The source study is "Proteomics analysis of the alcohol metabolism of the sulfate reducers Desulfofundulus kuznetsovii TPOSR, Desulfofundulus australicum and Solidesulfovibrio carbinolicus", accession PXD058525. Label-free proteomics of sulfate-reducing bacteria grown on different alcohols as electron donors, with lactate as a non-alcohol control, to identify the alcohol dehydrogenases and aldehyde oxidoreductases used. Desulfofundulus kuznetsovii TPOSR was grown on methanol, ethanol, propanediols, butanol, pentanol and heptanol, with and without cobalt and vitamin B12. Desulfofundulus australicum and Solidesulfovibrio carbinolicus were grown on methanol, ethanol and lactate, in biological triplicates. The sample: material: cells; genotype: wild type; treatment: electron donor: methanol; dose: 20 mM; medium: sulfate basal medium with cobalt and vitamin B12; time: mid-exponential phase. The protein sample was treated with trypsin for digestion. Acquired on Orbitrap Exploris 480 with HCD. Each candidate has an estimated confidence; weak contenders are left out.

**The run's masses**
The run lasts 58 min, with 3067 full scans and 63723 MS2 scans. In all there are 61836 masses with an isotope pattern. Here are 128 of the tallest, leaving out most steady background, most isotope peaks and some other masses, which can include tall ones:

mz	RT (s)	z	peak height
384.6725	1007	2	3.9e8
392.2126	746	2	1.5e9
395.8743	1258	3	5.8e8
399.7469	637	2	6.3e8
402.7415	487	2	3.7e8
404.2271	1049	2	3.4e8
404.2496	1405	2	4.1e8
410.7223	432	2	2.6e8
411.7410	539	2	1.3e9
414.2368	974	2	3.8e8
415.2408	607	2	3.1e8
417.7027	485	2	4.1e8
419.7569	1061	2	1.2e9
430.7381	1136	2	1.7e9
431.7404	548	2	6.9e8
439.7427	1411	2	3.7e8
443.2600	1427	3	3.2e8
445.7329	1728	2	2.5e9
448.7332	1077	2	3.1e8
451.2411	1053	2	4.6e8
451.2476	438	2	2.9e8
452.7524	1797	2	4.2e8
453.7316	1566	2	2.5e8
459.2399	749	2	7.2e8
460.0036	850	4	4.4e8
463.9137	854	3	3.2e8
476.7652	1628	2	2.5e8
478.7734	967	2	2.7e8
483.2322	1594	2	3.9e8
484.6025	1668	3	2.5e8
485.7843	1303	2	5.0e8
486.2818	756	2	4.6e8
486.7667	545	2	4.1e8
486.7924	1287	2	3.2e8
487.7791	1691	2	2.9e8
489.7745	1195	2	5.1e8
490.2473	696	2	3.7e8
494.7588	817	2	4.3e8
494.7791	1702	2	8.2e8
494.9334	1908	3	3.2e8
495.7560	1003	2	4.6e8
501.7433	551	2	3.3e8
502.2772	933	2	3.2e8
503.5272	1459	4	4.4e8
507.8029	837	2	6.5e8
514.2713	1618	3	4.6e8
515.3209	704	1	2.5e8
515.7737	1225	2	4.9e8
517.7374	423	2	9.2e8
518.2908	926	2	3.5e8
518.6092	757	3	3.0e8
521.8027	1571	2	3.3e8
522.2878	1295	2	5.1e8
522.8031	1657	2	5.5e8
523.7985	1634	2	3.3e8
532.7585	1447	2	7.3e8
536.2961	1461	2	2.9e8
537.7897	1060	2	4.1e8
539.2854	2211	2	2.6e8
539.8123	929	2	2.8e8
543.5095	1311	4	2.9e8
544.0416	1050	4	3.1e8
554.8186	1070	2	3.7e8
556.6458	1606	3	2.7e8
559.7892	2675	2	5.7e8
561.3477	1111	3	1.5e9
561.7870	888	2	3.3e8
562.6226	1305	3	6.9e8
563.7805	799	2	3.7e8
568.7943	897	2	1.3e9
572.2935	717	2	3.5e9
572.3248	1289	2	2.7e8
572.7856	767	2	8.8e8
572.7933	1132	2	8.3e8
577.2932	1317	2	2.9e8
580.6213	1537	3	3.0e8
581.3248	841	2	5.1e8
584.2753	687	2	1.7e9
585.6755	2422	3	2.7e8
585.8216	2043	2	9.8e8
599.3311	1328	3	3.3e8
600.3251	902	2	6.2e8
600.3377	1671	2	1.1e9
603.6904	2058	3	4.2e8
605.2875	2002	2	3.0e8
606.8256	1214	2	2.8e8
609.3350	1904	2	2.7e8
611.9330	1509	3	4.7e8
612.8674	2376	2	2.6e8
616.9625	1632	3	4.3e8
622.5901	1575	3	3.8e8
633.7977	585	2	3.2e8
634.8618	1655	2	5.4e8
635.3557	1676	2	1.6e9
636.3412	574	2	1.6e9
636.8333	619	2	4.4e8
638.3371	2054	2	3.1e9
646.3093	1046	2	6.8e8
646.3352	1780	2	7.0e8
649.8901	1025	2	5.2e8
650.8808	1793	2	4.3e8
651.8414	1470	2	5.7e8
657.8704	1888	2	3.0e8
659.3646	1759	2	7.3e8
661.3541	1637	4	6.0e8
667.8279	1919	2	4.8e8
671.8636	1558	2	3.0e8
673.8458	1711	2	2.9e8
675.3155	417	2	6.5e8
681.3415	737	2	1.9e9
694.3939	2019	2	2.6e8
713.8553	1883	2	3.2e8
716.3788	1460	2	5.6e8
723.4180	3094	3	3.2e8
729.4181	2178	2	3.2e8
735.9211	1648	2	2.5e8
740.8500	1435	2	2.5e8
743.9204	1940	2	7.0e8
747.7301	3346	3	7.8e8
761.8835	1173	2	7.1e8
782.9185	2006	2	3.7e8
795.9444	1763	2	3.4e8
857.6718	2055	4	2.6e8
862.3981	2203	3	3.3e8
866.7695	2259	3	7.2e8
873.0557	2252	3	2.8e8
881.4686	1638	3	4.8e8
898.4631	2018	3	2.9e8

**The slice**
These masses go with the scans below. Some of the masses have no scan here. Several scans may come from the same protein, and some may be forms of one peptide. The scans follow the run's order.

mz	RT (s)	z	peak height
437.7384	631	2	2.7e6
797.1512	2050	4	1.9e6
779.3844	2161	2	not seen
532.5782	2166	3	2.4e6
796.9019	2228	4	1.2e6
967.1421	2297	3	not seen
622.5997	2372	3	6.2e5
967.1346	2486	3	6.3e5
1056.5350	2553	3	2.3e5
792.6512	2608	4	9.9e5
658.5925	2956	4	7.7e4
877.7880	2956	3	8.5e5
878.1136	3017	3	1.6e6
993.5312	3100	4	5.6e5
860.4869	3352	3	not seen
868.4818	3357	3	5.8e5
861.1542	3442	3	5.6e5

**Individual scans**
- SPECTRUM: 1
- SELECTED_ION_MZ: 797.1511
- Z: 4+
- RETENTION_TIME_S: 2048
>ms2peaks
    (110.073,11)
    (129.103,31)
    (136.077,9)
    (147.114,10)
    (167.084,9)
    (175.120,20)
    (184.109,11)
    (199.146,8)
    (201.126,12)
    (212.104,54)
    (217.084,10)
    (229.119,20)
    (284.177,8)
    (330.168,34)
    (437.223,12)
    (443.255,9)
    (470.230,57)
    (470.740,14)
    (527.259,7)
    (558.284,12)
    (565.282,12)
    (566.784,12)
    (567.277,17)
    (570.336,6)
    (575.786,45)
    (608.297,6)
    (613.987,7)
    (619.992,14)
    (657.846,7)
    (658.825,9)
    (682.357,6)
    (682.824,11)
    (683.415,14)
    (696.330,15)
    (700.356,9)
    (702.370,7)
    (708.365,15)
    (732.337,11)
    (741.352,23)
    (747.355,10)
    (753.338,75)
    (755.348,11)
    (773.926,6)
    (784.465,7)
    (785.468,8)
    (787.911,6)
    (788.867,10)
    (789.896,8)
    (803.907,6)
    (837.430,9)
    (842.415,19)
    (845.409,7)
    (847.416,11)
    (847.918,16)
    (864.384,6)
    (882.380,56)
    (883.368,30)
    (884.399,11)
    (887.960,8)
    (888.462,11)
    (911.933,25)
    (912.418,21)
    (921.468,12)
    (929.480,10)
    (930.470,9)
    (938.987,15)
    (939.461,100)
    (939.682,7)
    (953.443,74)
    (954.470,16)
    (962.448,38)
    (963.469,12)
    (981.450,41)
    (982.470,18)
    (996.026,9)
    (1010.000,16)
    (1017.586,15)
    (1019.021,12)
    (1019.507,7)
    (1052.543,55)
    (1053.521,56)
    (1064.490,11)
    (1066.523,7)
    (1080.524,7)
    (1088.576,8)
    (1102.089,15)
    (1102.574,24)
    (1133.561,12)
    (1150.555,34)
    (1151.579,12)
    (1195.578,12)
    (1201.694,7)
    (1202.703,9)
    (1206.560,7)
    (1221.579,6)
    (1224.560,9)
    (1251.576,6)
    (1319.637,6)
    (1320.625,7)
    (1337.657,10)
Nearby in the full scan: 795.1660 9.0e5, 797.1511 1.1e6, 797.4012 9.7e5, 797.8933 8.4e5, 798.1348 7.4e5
Likeliest peptide: VGKEGVITVEEAKGM[Oxidation]ETTLDVVEGMQFDR at M+2
Probability: 90%
Protein: Chaperonin GroEL (groL, A0A4V0YRB5, Solidesulfovibrio carbinolicus)
Peak assignments:
753.338: y6
882.380: y7
1052.543: b20^2+
981.450: y8
330.168: int(TVE)
129.103: a2
175.120: y1
1102.089: b21^2+
696.330: y12-H2O^2+
683.415: b7
437.223: y3
1151.579: b22^2+
565.282: y4
888.462: b17^2+ iso1
929.480: b18-H2O^2+
747.355: y13-NH3^2+
837.430: b16^2+
443.255: int(ITVE)
887.960: b17^2+
785.468: b8 iso1
1080.524: y9
784.465: b8
864.384: y7-H2O
570.336: b6

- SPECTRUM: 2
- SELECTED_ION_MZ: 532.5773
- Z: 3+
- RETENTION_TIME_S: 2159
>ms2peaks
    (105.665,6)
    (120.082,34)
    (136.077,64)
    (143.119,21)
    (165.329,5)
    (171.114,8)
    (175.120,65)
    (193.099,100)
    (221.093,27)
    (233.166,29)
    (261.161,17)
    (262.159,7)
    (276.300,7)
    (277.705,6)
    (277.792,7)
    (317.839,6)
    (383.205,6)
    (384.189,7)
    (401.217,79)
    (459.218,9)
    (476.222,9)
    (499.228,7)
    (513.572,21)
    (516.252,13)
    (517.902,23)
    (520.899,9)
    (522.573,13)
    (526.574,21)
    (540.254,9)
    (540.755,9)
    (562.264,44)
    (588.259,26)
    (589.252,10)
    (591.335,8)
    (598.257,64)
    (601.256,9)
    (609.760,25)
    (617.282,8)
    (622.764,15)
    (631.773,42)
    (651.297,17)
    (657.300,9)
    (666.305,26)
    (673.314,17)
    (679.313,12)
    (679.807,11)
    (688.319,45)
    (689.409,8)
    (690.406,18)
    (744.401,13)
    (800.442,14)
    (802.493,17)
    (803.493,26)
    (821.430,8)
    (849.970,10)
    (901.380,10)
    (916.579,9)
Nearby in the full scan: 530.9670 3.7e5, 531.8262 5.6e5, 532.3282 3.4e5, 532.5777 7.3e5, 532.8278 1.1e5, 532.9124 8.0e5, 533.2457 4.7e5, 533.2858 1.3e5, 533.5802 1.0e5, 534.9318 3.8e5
Likeliest peptide: GYLSPYFITDPER and a calcium ion in place of two protons (+37.947 Da), position not fixed by the fragments
Probability: 40%
Protein: Chaperonin GroEL (groL, A0A4V0YRB5, Solidesulfovibrio carbinolicus), if the peptide is right
Peak assignments:
193.099: a2
401.217: y3
175.120: y1
136.077: imm Y
688.319: y11^2+
631.773: y10^2+
120.082: imm F
233.166: int(FI-CO)
221.093: b2
588.259: y9^2+
526.574: prec-H2O^3+
513.572: y12^3+
261.161: int(FI)
622.764: y10-H2O^2+
679.313: y11-H2O^2+
679.807: y11-NH3^2+
459.218: y11^3+
384.189: y3-NH3
383.205: y3-H2O

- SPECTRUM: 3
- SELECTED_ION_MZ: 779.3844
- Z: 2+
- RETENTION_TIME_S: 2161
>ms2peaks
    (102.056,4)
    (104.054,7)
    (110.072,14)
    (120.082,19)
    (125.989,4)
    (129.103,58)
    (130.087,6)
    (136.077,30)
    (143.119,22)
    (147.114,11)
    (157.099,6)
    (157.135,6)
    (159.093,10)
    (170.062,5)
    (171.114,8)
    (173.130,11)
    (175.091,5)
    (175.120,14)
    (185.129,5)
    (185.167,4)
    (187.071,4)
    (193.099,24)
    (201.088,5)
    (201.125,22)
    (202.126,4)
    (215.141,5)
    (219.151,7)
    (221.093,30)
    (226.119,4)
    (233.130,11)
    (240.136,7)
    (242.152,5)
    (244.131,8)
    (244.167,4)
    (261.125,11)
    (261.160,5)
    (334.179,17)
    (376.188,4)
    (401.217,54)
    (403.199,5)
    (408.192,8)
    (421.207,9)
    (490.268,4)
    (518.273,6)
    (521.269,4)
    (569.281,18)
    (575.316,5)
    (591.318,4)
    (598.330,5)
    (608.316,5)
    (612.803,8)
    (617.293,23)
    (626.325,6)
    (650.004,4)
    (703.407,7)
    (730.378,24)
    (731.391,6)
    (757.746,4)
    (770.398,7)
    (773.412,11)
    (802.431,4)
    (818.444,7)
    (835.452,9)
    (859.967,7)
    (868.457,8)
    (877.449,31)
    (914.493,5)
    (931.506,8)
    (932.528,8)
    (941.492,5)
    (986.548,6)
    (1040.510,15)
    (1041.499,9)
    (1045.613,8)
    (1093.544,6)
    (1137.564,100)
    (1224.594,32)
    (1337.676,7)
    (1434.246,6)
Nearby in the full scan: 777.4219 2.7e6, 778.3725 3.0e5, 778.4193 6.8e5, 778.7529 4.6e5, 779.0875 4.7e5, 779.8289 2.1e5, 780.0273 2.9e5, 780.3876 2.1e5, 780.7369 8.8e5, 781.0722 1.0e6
Likeliest peptide: GYLSPYFITDPER
Probability: 99%
Protein: Chaperonin GroEL (groL, A0A4V0YRB5, Solidesulfovibrio carbinolicus)
Peak assignments:
1137.564: y9
401.217: y3
1224.594: y10
877.449: y7
136.077: imm Y
221.093: b2
730.378: y6
193.099: a2
617.293: y5
201.125: int(LS)
120.082: imm F
569.281: y9^2+
334.179: b3
1040.510: y8
175.120: y1
261.125: int(PY)
173.130: int(LS-CO)
233.130: int(PY-CO)
421.207: b4
612.803: y10^2+
408.192: int(PYF)
1337.676: y11
941.492: b8
215.141: int(IT)
261.160: int(FI)
403.199: b4-H2O
202.126: int(LS) iso1
102.056: imm E

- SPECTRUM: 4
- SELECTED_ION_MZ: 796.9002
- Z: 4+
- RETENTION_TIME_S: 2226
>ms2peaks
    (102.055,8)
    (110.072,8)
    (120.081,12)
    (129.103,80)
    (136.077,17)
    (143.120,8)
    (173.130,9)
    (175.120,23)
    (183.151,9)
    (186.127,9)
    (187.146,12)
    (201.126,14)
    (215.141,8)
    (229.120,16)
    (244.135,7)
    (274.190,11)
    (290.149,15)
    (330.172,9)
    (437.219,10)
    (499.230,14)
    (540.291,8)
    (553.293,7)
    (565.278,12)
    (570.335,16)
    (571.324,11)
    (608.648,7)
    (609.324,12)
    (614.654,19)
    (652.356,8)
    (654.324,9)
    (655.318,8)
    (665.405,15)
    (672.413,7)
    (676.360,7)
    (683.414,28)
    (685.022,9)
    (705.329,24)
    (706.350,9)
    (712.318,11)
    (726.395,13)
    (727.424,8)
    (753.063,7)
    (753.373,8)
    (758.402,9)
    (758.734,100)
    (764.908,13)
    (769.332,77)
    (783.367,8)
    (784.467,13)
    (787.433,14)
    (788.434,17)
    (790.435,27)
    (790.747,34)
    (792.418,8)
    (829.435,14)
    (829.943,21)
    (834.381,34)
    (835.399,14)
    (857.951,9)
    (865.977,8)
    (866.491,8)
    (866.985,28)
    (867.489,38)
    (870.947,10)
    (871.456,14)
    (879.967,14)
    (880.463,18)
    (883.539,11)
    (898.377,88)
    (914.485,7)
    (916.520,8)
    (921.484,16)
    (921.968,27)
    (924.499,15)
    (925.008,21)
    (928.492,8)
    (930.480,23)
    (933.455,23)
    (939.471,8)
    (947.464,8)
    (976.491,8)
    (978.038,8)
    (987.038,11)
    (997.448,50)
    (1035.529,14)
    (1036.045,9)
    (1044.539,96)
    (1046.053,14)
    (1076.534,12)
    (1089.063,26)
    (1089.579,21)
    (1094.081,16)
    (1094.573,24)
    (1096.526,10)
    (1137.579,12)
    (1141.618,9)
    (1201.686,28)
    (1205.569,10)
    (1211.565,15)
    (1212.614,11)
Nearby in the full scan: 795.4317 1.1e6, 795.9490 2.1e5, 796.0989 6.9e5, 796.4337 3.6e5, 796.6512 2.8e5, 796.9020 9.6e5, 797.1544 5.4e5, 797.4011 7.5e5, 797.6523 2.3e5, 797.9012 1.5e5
Likeliest peptide: VGKEGVITVEEAKGMETTLDVVEGM[Oxidation]QFDR at M+1
Probability: 99%
Protein: Chaperonin GroEL (groL, A0A4V0YRB5, Solidesulfovibrio carbinolicus)
Peak assignments:
1044.539: b20^2+
898.377: y7
129.103: a2
769.332: y6
997.448: y8
867.489: b9-NH3 iso1
834.381: y22^3+
683.414: b7
921.968: b18-NH3^2+
1094.573: b21^2+ iso1
930.480: b18^2+
933.455: y8-CH4SO
175.120: y1
829.943: b16^2+ iso1
880.463: b17^2+ iso1
229.120: int(VE)
1094.081: b21^2+
570.335: b6
921.484: b18-H2O^2+
665.405: b7-H2O
1211.565: y10
290.149: y2
1035.529: b20-H2O^2+
879.967: b17^2+
499.230: y8^2+
829.435: b16^2+
201.126: int(TV)
871.456: b17-NH3^2+
784.467: b8
764.908: b15^2+
565.278: y4
120.081: imm F
187.146: int(IT-CO)
987.038: b19^2+
712.318: y5
571.324: b11^2+
883.539: b9
1096.526: y9
870.947: b17-H2O^2+
437.219: y3
173.130: int(TV-CO)
330.172: int(TVE)
1036.045: b20-NH3^2+
186.127: int(GK)
1141.618: b11
215.141: int(IT)
866.491: b9-NH3
102.055: imm E
978.038: b19-H2O^2+
553.293: b16^3+

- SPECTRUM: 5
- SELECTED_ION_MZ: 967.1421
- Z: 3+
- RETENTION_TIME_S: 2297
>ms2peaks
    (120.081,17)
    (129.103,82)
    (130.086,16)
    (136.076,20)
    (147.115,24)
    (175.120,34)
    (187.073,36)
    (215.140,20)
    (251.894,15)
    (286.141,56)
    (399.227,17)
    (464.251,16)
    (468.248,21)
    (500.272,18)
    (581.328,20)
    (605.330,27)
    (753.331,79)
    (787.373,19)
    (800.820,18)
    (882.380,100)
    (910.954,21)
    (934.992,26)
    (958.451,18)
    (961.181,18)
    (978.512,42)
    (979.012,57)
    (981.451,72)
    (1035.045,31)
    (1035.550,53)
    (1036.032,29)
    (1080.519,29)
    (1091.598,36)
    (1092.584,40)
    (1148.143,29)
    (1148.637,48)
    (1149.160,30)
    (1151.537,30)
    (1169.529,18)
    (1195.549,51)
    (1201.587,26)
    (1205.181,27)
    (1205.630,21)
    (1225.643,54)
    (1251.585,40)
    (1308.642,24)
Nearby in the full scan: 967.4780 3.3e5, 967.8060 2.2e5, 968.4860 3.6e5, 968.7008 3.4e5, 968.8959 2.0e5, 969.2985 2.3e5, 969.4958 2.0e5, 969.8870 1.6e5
Likeliest peptide: EGVITVEEAKGM[Oxidation]ETTLDVVEGMQFDR
Probability: 90%
Protein: Chaperonin GroEL (groL, A0A4V0YRB5, Solidesulfovibrio carbinolicus)
Peak assignments:
882.380: y7
981.451: y8
286.141: b3
1195.549: y10
187.073: b2
175.120: y1
1080.519: y9
1308.642: y11
581.328: b6-H2O
787.373: b15-H2O^2+
500.272: b5
120.081: imm F
399.227: b4

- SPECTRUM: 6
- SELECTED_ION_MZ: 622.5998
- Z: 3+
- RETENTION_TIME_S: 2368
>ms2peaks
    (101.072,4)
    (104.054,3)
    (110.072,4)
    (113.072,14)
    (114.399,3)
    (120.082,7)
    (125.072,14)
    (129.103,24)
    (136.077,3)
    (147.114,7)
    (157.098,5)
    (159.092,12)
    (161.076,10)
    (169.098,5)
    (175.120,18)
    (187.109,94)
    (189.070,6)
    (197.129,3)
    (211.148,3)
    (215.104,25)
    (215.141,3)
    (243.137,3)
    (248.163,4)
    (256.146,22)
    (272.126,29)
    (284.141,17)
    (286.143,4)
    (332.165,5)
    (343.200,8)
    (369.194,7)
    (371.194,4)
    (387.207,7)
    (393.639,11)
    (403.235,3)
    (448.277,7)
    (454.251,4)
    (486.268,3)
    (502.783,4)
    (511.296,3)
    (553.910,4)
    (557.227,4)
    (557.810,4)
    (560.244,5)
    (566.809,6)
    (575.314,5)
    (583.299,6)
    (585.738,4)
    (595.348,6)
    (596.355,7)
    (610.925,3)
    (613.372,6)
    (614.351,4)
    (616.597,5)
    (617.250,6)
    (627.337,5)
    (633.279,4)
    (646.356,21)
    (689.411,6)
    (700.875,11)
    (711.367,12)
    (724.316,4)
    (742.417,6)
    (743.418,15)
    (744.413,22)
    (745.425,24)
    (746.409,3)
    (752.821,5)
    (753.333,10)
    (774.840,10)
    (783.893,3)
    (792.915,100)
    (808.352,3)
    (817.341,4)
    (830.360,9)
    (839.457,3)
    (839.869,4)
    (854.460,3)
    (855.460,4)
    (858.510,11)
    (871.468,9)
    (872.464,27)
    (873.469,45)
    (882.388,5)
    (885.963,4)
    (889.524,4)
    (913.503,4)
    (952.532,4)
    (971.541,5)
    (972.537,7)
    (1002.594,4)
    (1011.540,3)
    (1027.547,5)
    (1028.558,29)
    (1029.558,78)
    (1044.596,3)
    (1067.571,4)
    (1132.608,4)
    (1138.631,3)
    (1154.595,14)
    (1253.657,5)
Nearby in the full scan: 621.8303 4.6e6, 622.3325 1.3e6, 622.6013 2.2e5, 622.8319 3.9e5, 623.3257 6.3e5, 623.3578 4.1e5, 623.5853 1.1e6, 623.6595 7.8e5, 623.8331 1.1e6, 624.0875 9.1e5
Likeliest peptide: GMETTLDVVEGMQFDR + a calcium ion in place of two protons (+37.947 Da) (site open)
Probability: 40%
Protein: Chaperonin GroEL (groL, A0A4V0YRB5, Solidesulfovibrio carbinolicus), if the peptide is right
Peak assignments:
175.120: y1
161.076: a2
753.333: y6
774.840: y13^2+
830.360: y14-H2O^2+
120.082: imm F
617.250: y10^2+
189.070: b2
616.597: prec-H2O^3+
882.388: y7
724.316: y12^2+
101.072: imm Q
104.054: imm M

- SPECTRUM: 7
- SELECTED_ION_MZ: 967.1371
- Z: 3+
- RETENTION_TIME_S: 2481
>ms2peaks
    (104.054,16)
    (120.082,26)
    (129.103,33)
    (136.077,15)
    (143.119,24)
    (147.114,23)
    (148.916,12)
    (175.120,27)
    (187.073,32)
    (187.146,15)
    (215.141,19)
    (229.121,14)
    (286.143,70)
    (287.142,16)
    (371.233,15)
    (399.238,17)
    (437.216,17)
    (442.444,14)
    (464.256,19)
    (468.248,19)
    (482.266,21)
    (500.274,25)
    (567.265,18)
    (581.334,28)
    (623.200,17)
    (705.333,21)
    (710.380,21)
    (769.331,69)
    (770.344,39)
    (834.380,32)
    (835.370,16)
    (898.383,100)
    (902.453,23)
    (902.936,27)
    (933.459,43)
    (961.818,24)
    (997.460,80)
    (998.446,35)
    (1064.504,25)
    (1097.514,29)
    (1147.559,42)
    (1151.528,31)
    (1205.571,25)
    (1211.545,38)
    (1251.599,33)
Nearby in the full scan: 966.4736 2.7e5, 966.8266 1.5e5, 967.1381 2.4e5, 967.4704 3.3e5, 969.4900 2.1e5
The same precursor as scan 5, but 3 min later. A modification may sit on another residue here, which would move the fragments between the two sites. The peaks in common include scan 5's b2, b3, b5 and y1.
Likeliest peptide: EGVITVEEAKGMETTLDVVEGM[Oxidation]QFDR
Probability: 90%
Protein: Chaperonin GroEL (groL, A0A4V0YRB5, Solidesulfovibrio carbinolicus)
Peak assignments:
898.383: y7
997.460: y8
286.143: b3
769.331: y6
1211.545: y10
834.380: y7-CH4SO
187.073: b2
581.334: b6-H2O
175.120: y1
120.082: imm F
500.274: b5
902.453: b17^2+
710.380: b7-H2O
482.266: b5-H2O
705.333: y6-CH4SO
215.141: int(IT)
437.216: y3
104.054: imm M
371.233: int(GVIT)
187.146: int(IT-CO)
229.121: int(VE)

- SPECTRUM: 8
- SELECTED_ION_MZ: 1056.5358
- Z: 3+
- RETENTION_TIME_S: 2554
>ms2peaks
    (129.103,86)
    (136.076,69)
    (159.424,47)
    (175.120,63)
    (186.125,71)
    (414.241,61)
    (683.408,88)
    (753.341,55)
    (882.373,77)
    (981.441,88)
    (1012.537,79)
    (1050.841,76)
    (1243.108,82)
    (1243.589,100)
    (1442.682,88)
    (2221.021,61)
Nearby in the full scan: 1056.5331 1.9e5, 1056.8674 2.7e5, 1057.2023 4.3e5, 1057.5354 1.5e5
Compared with scan 5, the neutral mass is about 268.18 Da heavier. The peaks in common include that scan's y1, y7 and y8.
Likeliest peptide: VGKEGVITVEEAKGMETTLDVVEGMQFDR
Probability: 60%
Protein: Chaperonin GroEL (groL, A0A4V0YRB5, Solidesulfovibrio carbinolicus), if the peptide is right
Peak assignments:
683.408: b7
981.441: y8
129.103: a2
1243.108: y22^2+
882.373: y7
1050.841: prec-NH3^3+
186.125: int(GK)
175.120: y1
414.241: b4
753.341: y6

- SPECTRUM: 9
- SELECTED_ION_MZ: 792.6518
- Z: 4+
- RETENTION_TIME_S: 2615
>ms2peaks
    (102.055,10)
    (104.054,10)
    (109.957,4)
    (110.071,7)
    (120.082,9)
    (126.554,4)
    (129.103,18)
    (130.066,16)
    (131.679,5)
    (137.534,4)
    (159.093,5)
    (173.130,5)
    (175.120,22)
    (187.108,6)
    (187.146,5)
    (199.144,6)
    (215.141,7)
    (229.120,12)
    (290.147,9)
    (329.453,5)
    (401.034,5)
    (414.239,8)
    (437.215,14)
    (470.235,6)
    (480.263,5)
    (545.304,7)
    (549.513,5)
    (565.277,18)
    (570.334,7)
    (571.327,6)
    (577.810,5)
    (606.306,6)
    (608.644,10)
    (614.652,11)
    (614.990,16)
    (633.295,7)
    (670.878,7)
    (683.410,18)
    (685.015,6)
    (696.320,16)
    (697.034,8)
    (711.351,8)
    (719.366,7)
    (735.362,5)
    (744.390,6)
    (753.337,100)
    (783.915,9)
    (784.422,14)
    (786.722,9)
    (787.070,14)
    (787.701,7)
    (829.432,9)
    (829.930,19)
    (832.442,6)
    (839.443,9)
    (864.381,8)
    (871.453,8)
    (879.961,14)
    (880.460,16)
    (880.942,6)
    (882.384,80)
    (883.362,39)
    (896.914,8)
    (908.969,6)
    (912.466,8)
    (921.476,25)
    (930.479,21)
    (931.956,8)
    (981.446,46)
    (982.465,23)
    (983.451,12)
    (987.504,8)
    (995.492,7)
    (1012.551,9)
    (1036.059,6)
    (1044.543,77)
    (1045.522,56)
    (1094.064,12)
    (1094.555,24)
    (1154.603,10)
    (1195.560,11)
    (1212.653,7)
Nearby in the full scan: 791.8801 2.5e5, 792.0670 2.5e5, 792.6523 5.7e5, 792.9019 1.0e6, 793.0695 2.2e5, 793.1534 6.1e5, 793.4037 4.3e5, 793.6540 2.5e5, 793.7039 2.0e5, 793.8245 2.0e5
Compared with scan 5, the neutral mass is about 268.17 Da heavier. The peaks in common include that scan's y1, y7, y8 and y10.
Likeliest peptide: VGKEGVITVEEAKGMETTLDVVEGMQFDR
Probability: 99%
Protein: Chaperonin GroEL (groL, A0A4V0YRB5, Solidesulfovibrio carbinolicus)
Peak assignments:
753.337: y6
882.384: y7
1044.543: b20^2+
981.446: y8
921.476: b18-H2O^2+
175.120: y1
930.479: b18^2+
683.410: b7
565.277: y4
129.103: a2
696.320: y5
880.460: b17^2+ iso1
437.215: y3
879.961: b17^2+
229.120: int(VE)
1094.064: b21^2+
1195.560: y10
104.054: imm M
102.055: imm E
120.082: imm F
829.432: b16^2+
290.147: y2
1012.551: b10
864.381: y7-H2O
871.453: b17-NH3^2+
414.239: b4
670.878: b13^2+
570.334: b6
1212.653: b12
215.141: int(IT)
199.144: int(VV)
187.146: int(IT-CO)

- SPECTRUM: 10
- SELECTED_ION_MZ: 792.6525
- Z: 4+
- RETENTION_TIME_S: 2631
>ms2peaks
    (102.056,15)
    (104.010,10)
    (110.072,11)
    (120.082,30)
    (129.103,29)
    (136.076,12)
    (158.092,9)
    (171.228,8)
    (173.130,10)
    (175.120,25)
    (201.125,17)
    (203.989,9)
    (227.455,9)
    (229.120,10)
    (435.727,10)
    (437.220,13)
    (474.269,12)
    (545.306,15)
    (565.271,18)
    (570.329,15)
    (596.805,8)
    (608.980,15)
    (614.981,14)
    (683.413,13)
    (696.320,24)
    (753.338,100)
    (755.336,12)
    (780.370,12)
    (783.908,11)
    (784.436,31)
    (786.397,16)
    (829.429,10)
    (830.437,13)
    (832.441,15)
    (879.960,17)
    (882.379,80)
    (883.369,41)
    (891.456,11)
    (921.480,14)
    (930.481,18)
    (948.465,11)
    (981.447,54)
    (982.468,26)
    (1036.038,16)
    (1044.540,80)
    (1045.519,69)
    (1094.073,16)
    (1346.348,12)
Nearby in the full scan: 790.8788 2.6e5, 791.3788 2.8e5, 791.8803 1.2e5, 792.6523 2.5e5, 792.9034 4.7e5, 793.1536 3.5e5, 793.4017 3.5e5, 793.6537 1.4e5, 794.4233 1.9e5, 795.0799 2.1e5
The same precursor as scan 9 and at about the same time. Shared peaks include that scan's b21^2+, y1, y3, y4, y5, y6, y7 and y8.
Likeliest peptide: VGKEGVITVEEAKGMETTLDVVEGMQFDR
Probability: 90%
Protein: Chaperonin GroEL (groL, A0A4V0YRB5, Solidesulfovibrio carbinolicus)
Peak assignments:
753.338: y6
882.379: y7
1044.540: b20^2+
981.447: y8
120.082: imm F
129.103: a2
175.120: y1
696.320: y5
565.271: y4
930.481: b18^2+
879.960: b17^2+
201.125: int(TV)
1094.073: b21^2+
1036.038: b20-NH3^2+
102.056: imm E
570.329: b6
921.480: b18-H2O^2+
683.413: b7
437.220: y3
829.429: b16^2+
229.120: int(VE)
173.130: int(TV-CO)
158.092: y1-NH3

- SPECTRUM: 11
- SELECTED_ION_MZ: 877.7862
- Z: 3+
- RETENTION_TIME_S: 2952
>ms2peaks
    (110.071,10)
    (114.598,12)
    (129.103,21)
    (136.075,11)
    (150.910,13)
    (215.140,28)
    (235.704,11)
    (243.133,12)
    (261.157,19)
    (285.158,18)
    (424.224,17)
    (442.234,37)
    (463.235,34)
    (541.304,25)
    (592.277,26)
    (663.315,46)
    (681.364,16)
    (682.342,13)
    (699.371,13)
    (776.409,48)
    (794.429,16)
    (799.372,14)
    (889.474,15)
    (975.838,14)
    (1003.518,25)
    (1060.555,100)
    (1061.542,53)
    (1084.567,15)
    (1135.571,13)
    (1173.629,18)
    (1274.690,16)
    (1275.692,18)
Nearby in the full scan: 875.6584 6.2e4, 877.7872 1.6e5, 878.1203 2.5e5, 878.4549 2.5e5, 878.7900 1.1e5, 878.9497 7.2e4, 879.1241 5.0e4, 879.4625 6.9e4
Likeliest peptide: EIAQVGTISANSDATIGNIIAEAMNK
Probability: 99%
Protein: Chaperonin GroEL (groL, A0A4V0YRB5, Solidesulfovibrio carbinolicus)
Peak assignments:
1060.555: y10
776.409: y7
663.315: y6
442.234: b4
463.235: y4
215.140: a2
592.277: y5
541.304: b5
1003.518: y9
129.103: y1-H2O
261.157: y2
1173.629: y11
285.158: int(QVG)
1275.692: y12 iso1
424.224: b4-H2O
794.429: b8-H2O
681.364: b7-H2O
1274.690: y12
889.474: y8
1084.567: b11
699.371: b7
682.342: b7-NH3
243.133: b2

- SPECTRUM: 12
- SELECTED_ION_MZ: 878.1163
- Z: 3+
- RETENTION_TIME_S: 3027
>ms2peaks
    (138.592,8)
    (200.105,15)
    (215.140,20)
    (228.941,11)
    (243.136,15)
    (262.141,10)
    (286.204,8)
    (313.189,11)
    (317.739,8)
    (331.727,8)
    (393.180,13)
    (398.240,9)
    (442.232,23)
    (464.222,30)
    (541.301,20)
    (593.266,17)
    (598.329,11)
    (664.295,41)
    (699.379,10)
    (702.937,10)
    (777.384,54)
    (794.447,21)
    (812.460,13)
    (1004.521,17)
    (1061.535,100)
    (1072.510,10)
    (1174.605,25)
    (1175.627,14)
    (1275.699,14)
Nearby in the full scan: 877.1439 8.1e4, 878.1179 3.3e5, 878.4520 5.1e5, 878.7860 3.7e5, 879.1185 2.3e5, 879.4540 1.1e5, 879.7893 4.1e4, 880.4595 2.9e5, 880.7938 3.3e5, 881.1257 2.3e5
Against scan 11, this peptide measures about 0.99 Da heavier. Recurring here: scan 11's b2, b4, b5 and b7. Shifted by that mass: scan 11's y2 to 262.141, y4 to 464.222, y5 to 593.266, y6 to 664.295, y7 to 777.384.
Likeliest peptide: EIAQVGTISANSDATIGNIIAEAMN[Deamidated]K
Probability: 98%
Protein: Chaperonin GroEL (groL, A0A4V0YRB5, Solidesulfovibrio carbinolicus)
Peak assignments:
1061.535: y10
777.384: y7
664.295: y6
464.222: y4
1174.605: y11
442.232: b4
794.447: b8-H2O
541.301: b5
215.140: a2
1004.521: y9
593.266: y5
200.105: int(AQ)
243.136: b2
812.460: b8
393.180: y3
313.189: int(IAQ)
598.329: b6
262.141: y2
699.379: b7
398.240: int(IGNI)

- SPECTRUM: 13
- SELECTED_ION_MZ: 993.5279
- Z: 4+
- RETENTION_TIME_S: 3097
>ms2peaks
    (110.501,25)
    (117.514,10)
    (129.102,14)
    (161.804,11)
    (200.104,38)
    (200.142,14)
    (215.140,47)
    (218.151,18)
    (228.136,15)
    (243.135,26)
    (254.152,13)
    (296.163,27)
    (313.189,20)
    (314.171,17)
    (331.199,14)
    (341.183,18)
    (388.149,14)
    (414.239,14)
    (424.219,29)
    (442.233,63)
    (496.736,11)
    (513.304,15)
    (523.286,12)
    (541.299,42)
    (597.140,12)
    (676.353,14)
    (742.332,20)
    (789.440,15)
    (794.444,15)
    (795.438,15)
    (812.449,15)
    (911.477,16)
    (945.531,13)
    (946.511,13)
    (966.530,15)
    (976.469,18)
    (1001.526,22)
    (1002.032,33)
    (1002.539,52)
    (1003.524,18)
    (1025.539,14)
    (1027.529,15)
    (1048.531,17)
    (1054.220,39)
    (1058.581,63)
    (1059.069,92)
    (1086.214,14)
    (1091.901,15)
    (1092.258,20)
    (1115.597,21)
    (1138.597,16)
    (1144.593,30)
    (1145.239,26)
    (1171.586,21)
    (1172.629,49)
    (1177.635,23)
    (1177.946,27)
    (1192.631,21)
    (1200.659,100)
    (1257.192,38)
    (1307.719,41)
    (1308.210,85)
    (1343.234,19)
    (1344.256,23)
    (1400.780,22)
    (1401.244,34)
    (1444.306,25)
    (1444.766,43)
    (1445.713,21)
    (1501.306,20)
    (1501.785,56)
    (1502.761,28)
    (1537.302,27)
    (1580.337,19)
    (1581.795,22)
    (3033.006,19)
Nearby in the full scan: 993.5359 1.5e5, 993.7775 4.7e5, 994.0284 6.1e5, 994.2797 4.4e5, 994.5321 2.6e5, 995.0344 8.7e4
Against scan 11, the neutral mass is about 1339.75 Da heavier. Recurring here: scan 11's b2, b4 and b5.
Likeliest peptide: EIAQVGTISANSDATIGNIIAEAMNKVGKEGVITVEEAK
Probability: 90%
Protein: Chaperonin GroEL (groL, A0A4V0YRB5, Solidesulfovibrio carbinolicus)
Peak assignments:
1200.659: y23^2+
1308.210: y25^2+ iso1
1058.581: y20^2+
442.233: b4
1002.539: y19^2+ iso1
215.140: a2
541.299: b5
1307.719: y25^2+
1257.192: y24^2+
1002.032: y19^2+
424.219: b4-H2O
296.163: b3-H2O
243.135: b2
1171.586: b12
313.189: int(IAQ)
1501.306: y29^2+
1343.234: y26^2+
1580.337: y31^2+
218.151: y2
314.171: b3
795.438: b8-NH3
513.304: a5
812.449: b8
789.440: y7
794.444: b8-H2O
414.239: a4
200.142: y2-H2O
129.102: y1-H2O
676.353: y6
388.149: int(ANSD)
945.531: y9
523.286: b5-H2O

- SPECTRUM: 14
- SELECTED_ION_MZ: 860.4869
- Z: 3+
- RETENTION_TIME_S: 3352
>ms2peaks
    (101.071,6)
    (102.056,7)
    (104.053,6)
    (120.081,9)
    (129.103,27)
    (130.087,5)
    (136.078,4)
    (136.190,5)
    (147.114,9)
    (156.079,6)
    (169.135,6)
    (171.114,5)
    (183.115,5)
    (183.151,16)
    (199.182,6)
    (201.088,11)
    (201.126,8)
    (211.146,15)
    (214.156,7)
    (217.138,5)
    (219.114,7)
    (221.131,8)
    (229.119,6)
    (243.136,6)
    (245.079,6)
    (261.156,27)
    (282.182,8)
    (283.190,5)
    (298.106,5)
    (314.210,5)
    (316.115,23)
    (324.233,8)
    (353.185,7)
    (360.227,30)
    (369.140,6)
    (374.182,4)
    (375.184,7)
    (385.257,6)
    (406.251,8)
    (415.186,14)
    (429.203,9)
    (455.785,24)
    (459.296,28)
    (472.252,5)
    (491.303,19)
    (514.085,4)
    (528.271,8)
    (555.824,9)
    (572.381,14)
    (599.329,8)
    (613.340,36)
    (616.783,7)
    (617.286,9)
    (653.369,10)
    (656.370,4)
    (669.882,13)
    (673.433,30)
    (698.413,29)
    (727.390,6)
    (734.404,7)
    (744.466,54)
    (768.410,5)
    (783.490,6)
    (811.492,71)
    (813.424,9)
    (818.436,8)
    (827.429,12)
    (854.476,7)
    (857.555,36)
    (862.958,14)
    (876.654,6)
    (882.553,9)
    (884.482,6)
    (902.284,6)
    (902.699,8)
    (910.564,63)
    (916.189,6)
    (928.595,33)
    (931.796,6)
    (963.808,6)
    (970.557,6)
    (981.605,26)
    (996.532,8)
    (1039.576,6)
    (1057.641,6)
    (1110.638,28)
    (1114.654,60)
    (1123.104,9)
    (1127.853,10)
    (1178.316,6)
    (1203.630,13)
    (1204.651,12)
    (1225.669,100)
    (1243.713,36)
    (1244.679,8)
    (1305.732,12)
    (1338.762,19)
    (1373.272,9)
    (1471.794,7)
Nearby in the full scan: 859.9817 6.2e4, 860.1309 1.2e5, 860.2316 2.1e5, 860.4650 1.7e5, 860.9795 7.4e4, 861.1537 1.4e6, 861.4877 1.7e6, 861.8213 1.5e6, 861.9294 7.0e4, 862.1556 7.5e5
Likeliest peptide: unassigned

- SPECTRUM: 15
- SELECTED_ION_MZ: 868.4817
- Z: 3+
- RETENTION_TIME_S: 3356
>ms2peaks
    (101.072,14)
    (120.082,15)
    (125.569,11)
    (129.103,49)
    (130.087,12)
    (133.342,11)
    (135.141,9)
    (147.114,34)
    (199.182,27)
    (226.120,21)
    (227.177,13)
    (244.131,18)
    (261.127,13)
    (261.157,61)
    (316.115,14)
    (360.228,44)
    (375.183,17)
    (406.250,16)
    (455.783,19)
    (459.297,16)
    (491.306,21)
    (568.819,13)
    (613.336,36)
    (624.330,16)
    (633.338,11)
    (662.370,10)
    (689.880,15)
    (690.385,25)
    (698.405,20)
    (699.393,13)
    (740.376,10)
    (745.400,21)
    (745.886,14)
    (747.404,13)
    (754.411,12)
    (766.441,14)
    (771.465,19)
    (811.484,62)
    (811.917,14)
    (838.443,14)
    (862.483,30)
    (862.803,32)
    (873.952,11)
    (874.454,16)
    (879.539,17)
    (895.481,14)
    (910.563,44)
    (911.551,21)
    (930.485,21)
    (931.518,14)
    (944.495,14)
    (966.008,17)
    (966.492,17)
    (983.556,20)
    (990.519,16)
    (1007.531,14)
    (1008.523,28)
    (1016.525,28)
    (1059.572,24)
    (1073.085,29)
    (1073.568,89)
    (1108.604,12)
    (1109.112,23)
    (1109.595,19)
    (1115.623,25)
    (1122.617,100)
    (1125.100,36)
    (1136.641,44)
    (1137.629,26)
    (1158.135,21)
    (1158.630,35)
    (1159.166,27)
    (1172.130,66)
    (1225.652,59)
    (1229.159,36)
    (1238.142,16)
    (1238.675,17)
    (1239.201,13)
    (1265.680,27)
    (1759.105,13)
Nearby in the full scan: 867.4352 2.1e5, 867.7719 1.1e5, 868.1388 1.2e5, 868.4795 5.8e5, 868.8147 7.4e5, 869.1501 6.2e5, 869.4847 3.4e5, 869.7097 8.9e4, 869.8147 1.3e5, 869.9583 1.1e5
Likeliest peptide: MSRPLLIVAEDIEGEALATLVVNK + a sodium ion in place of a proton (+21.982 Da) (site open)
Probability: 90%
Protein: Chaperonin GroEL (groL, A0A4V0YRB5, Solidesulfovibrio carbinolicus)
Peak assignments:
1122.617: b21^2+
1172.130: b22^2+
811.484: b7
261.157: y2
1225.652: b11
129.103: y1-H2O
910.563: b8
360.228: y3
1136.641: y11
613.336: b11^2+
1229.159: b23^2+
147.114: y1
862.803: prec-NH3^3+
862.483: prec-H2O^3+
1073.085: b20^2+
1016.525: b19^2+
1265.680: y12
199.182: int(LL-CO)
690.385: y13^2+ iso1
491.306: b9^2+
911.551: y9-NH3
930.485: b17^2+
698.405: b6
455.783: b8^2+
244.131: y2-NH3
966.008: b18^2+
375.183: b3
406.250: b7^2+
459.297: y4
874.454: b16^2+ iso1
624.330: y12-H2O^2+
689.880: y13^2+
811.917: y15^2+
944.495: y18-H2O^2+
316.115: int(AED)
838.443: y16-H2O^2+
1007.531: b19-H2O^2+
568.819: y11^2+
227.177: int(LL)
747.404: y14^2+
130.087: y1-NH3
754.411: b14-NH3^2+
873.952: b16^2+
633.338: y12^2+

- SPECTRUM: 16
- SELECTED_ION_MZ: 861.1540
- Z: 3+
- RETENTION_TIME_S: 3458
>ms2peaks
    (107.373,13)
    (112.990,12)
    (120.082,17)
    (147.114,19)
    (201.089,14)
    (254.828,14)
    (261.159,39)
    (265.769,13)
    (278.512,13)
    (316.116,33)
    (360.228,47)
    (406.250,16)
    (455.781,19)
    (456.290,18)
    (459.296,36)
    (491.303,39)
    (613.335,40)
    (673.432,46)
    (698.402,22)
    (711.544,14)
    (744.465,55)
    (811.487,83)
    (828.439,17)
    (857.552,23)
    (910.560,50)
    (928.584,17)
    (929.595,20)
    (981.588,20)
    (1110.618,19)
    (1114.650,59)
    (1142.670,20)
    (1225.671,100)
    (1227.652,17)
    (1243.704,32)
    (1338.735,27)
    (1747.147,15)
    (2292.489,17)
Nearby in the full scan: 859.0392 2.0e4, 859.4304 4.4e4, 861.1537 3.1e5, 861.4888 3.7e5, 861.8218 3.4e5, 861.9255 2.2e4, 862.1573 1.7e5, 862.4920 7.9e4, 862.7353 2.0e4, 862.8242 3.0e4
Against scan 15, this peptide measures about 21.98 Da lighter. The peaks in common include that scan's b8^2+, b9^2+, b11, b11^2+, y1, y2, y3 and y4. Moved by the same mass: that scan's y11 to 1114.650, y12 to 1243.704.
Likeliest peptide: MSRPLLIVAEDIEGEALATLVVNK
Probability: 99%
Protein: Chaperonin GroEL (groL, A0A4V0YRB5, Solidesulfovibrio carbinolicus)
Peak assignments:
1225.671: b11
811.487: b7
1114.650: y11
744.465: y7
910.560: b8
360.228: y3
673.432: y6
613.335: b11^2+
491.303: b9^2+
261.159: y2
459.296: y4
316.116: int(AED)
1243.704: y12
1338.735: b12
857.552: y8
698.402: b6
981.588: b9
147.114: y1
1110.618: b10
455.781: b8^2+
456.290: y9-NH3^2+
928.584: y9
406.250: b7^2+
201.089: int(AE)

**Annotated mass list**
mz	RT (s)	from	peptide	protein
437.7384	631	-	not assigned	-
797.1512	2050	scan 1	VGKEGVITVEEAKGM[Oxidation]ETTLDVVEGMQFDR at M+2	groL
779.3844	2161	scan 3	GYLSPYFITDPER	groL
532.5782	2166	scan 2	GYLSPYFITDPER, carrying a calcium ion in place of two protons (+37.947 Da) at an undetermined site (only a guess)	groL, if the peptide is right
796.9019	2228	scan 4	VGKEGVITVEEAKGMETTLDVVEGM[Oxidation]QFDR at M+1	groL
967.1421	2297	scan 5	EGVITVEEAKGM[Oxidation]ETTLDVVEGMQFDR	groL
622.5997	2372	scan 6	GMETTLDVVEGMQFDR plus a calcium ion in place of two protons (+37.947 Da), site not determined (only a guess)	groL, if the peptide is right
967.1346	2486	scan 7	EGVITVEEAKGMETTLDVVEGM[Oxidation]QFDR	groL
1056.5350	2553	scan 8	VGKEGVITVEEAKGMETTLDVVEGMQFDR (uncertain)	groL, if the peptide is right
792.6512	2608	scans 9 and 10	VGKEGVITVEEAKGMETTLDVVEGMQFDR	groL
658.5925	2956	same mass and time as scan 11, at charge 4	EIAQVGTISANSDATIGNIIAEAMNK	groL
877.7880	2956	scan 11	EIAQVGTISANSDATIGNIIAEAMNK	groL
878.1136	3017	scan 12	EIAQVGTISANSDATIGNIIAEAMN[Deamidated]K	groL
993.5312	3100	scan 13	EIAQVGTISANSDATIGNIIAEAMNKVGKEGVITVEEAK	groL
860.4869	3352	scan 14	not assigned	-
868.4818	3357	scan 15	MSRPLLIVAEDIEGEALATLVVNK and a sodium ion in place of a proton (+21.982 Da), position not fixed by the fragments	groL
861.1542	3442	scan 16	MSRPLLIVAEDIEGEALATLVVNK	groL

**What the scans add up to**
- Scans 1, 3, 4, 5, 7, 9, 10, 11, 12, 13, 15 and 16: 6 peptides of Chaperonin GroEL (groL, A0A4V0YRB5, Solidesulfovibrio carbinolicus). These scans cover residues 143-210 and 243-266 of its 546 residues. Scans 2, 6 and 8 may belong here too.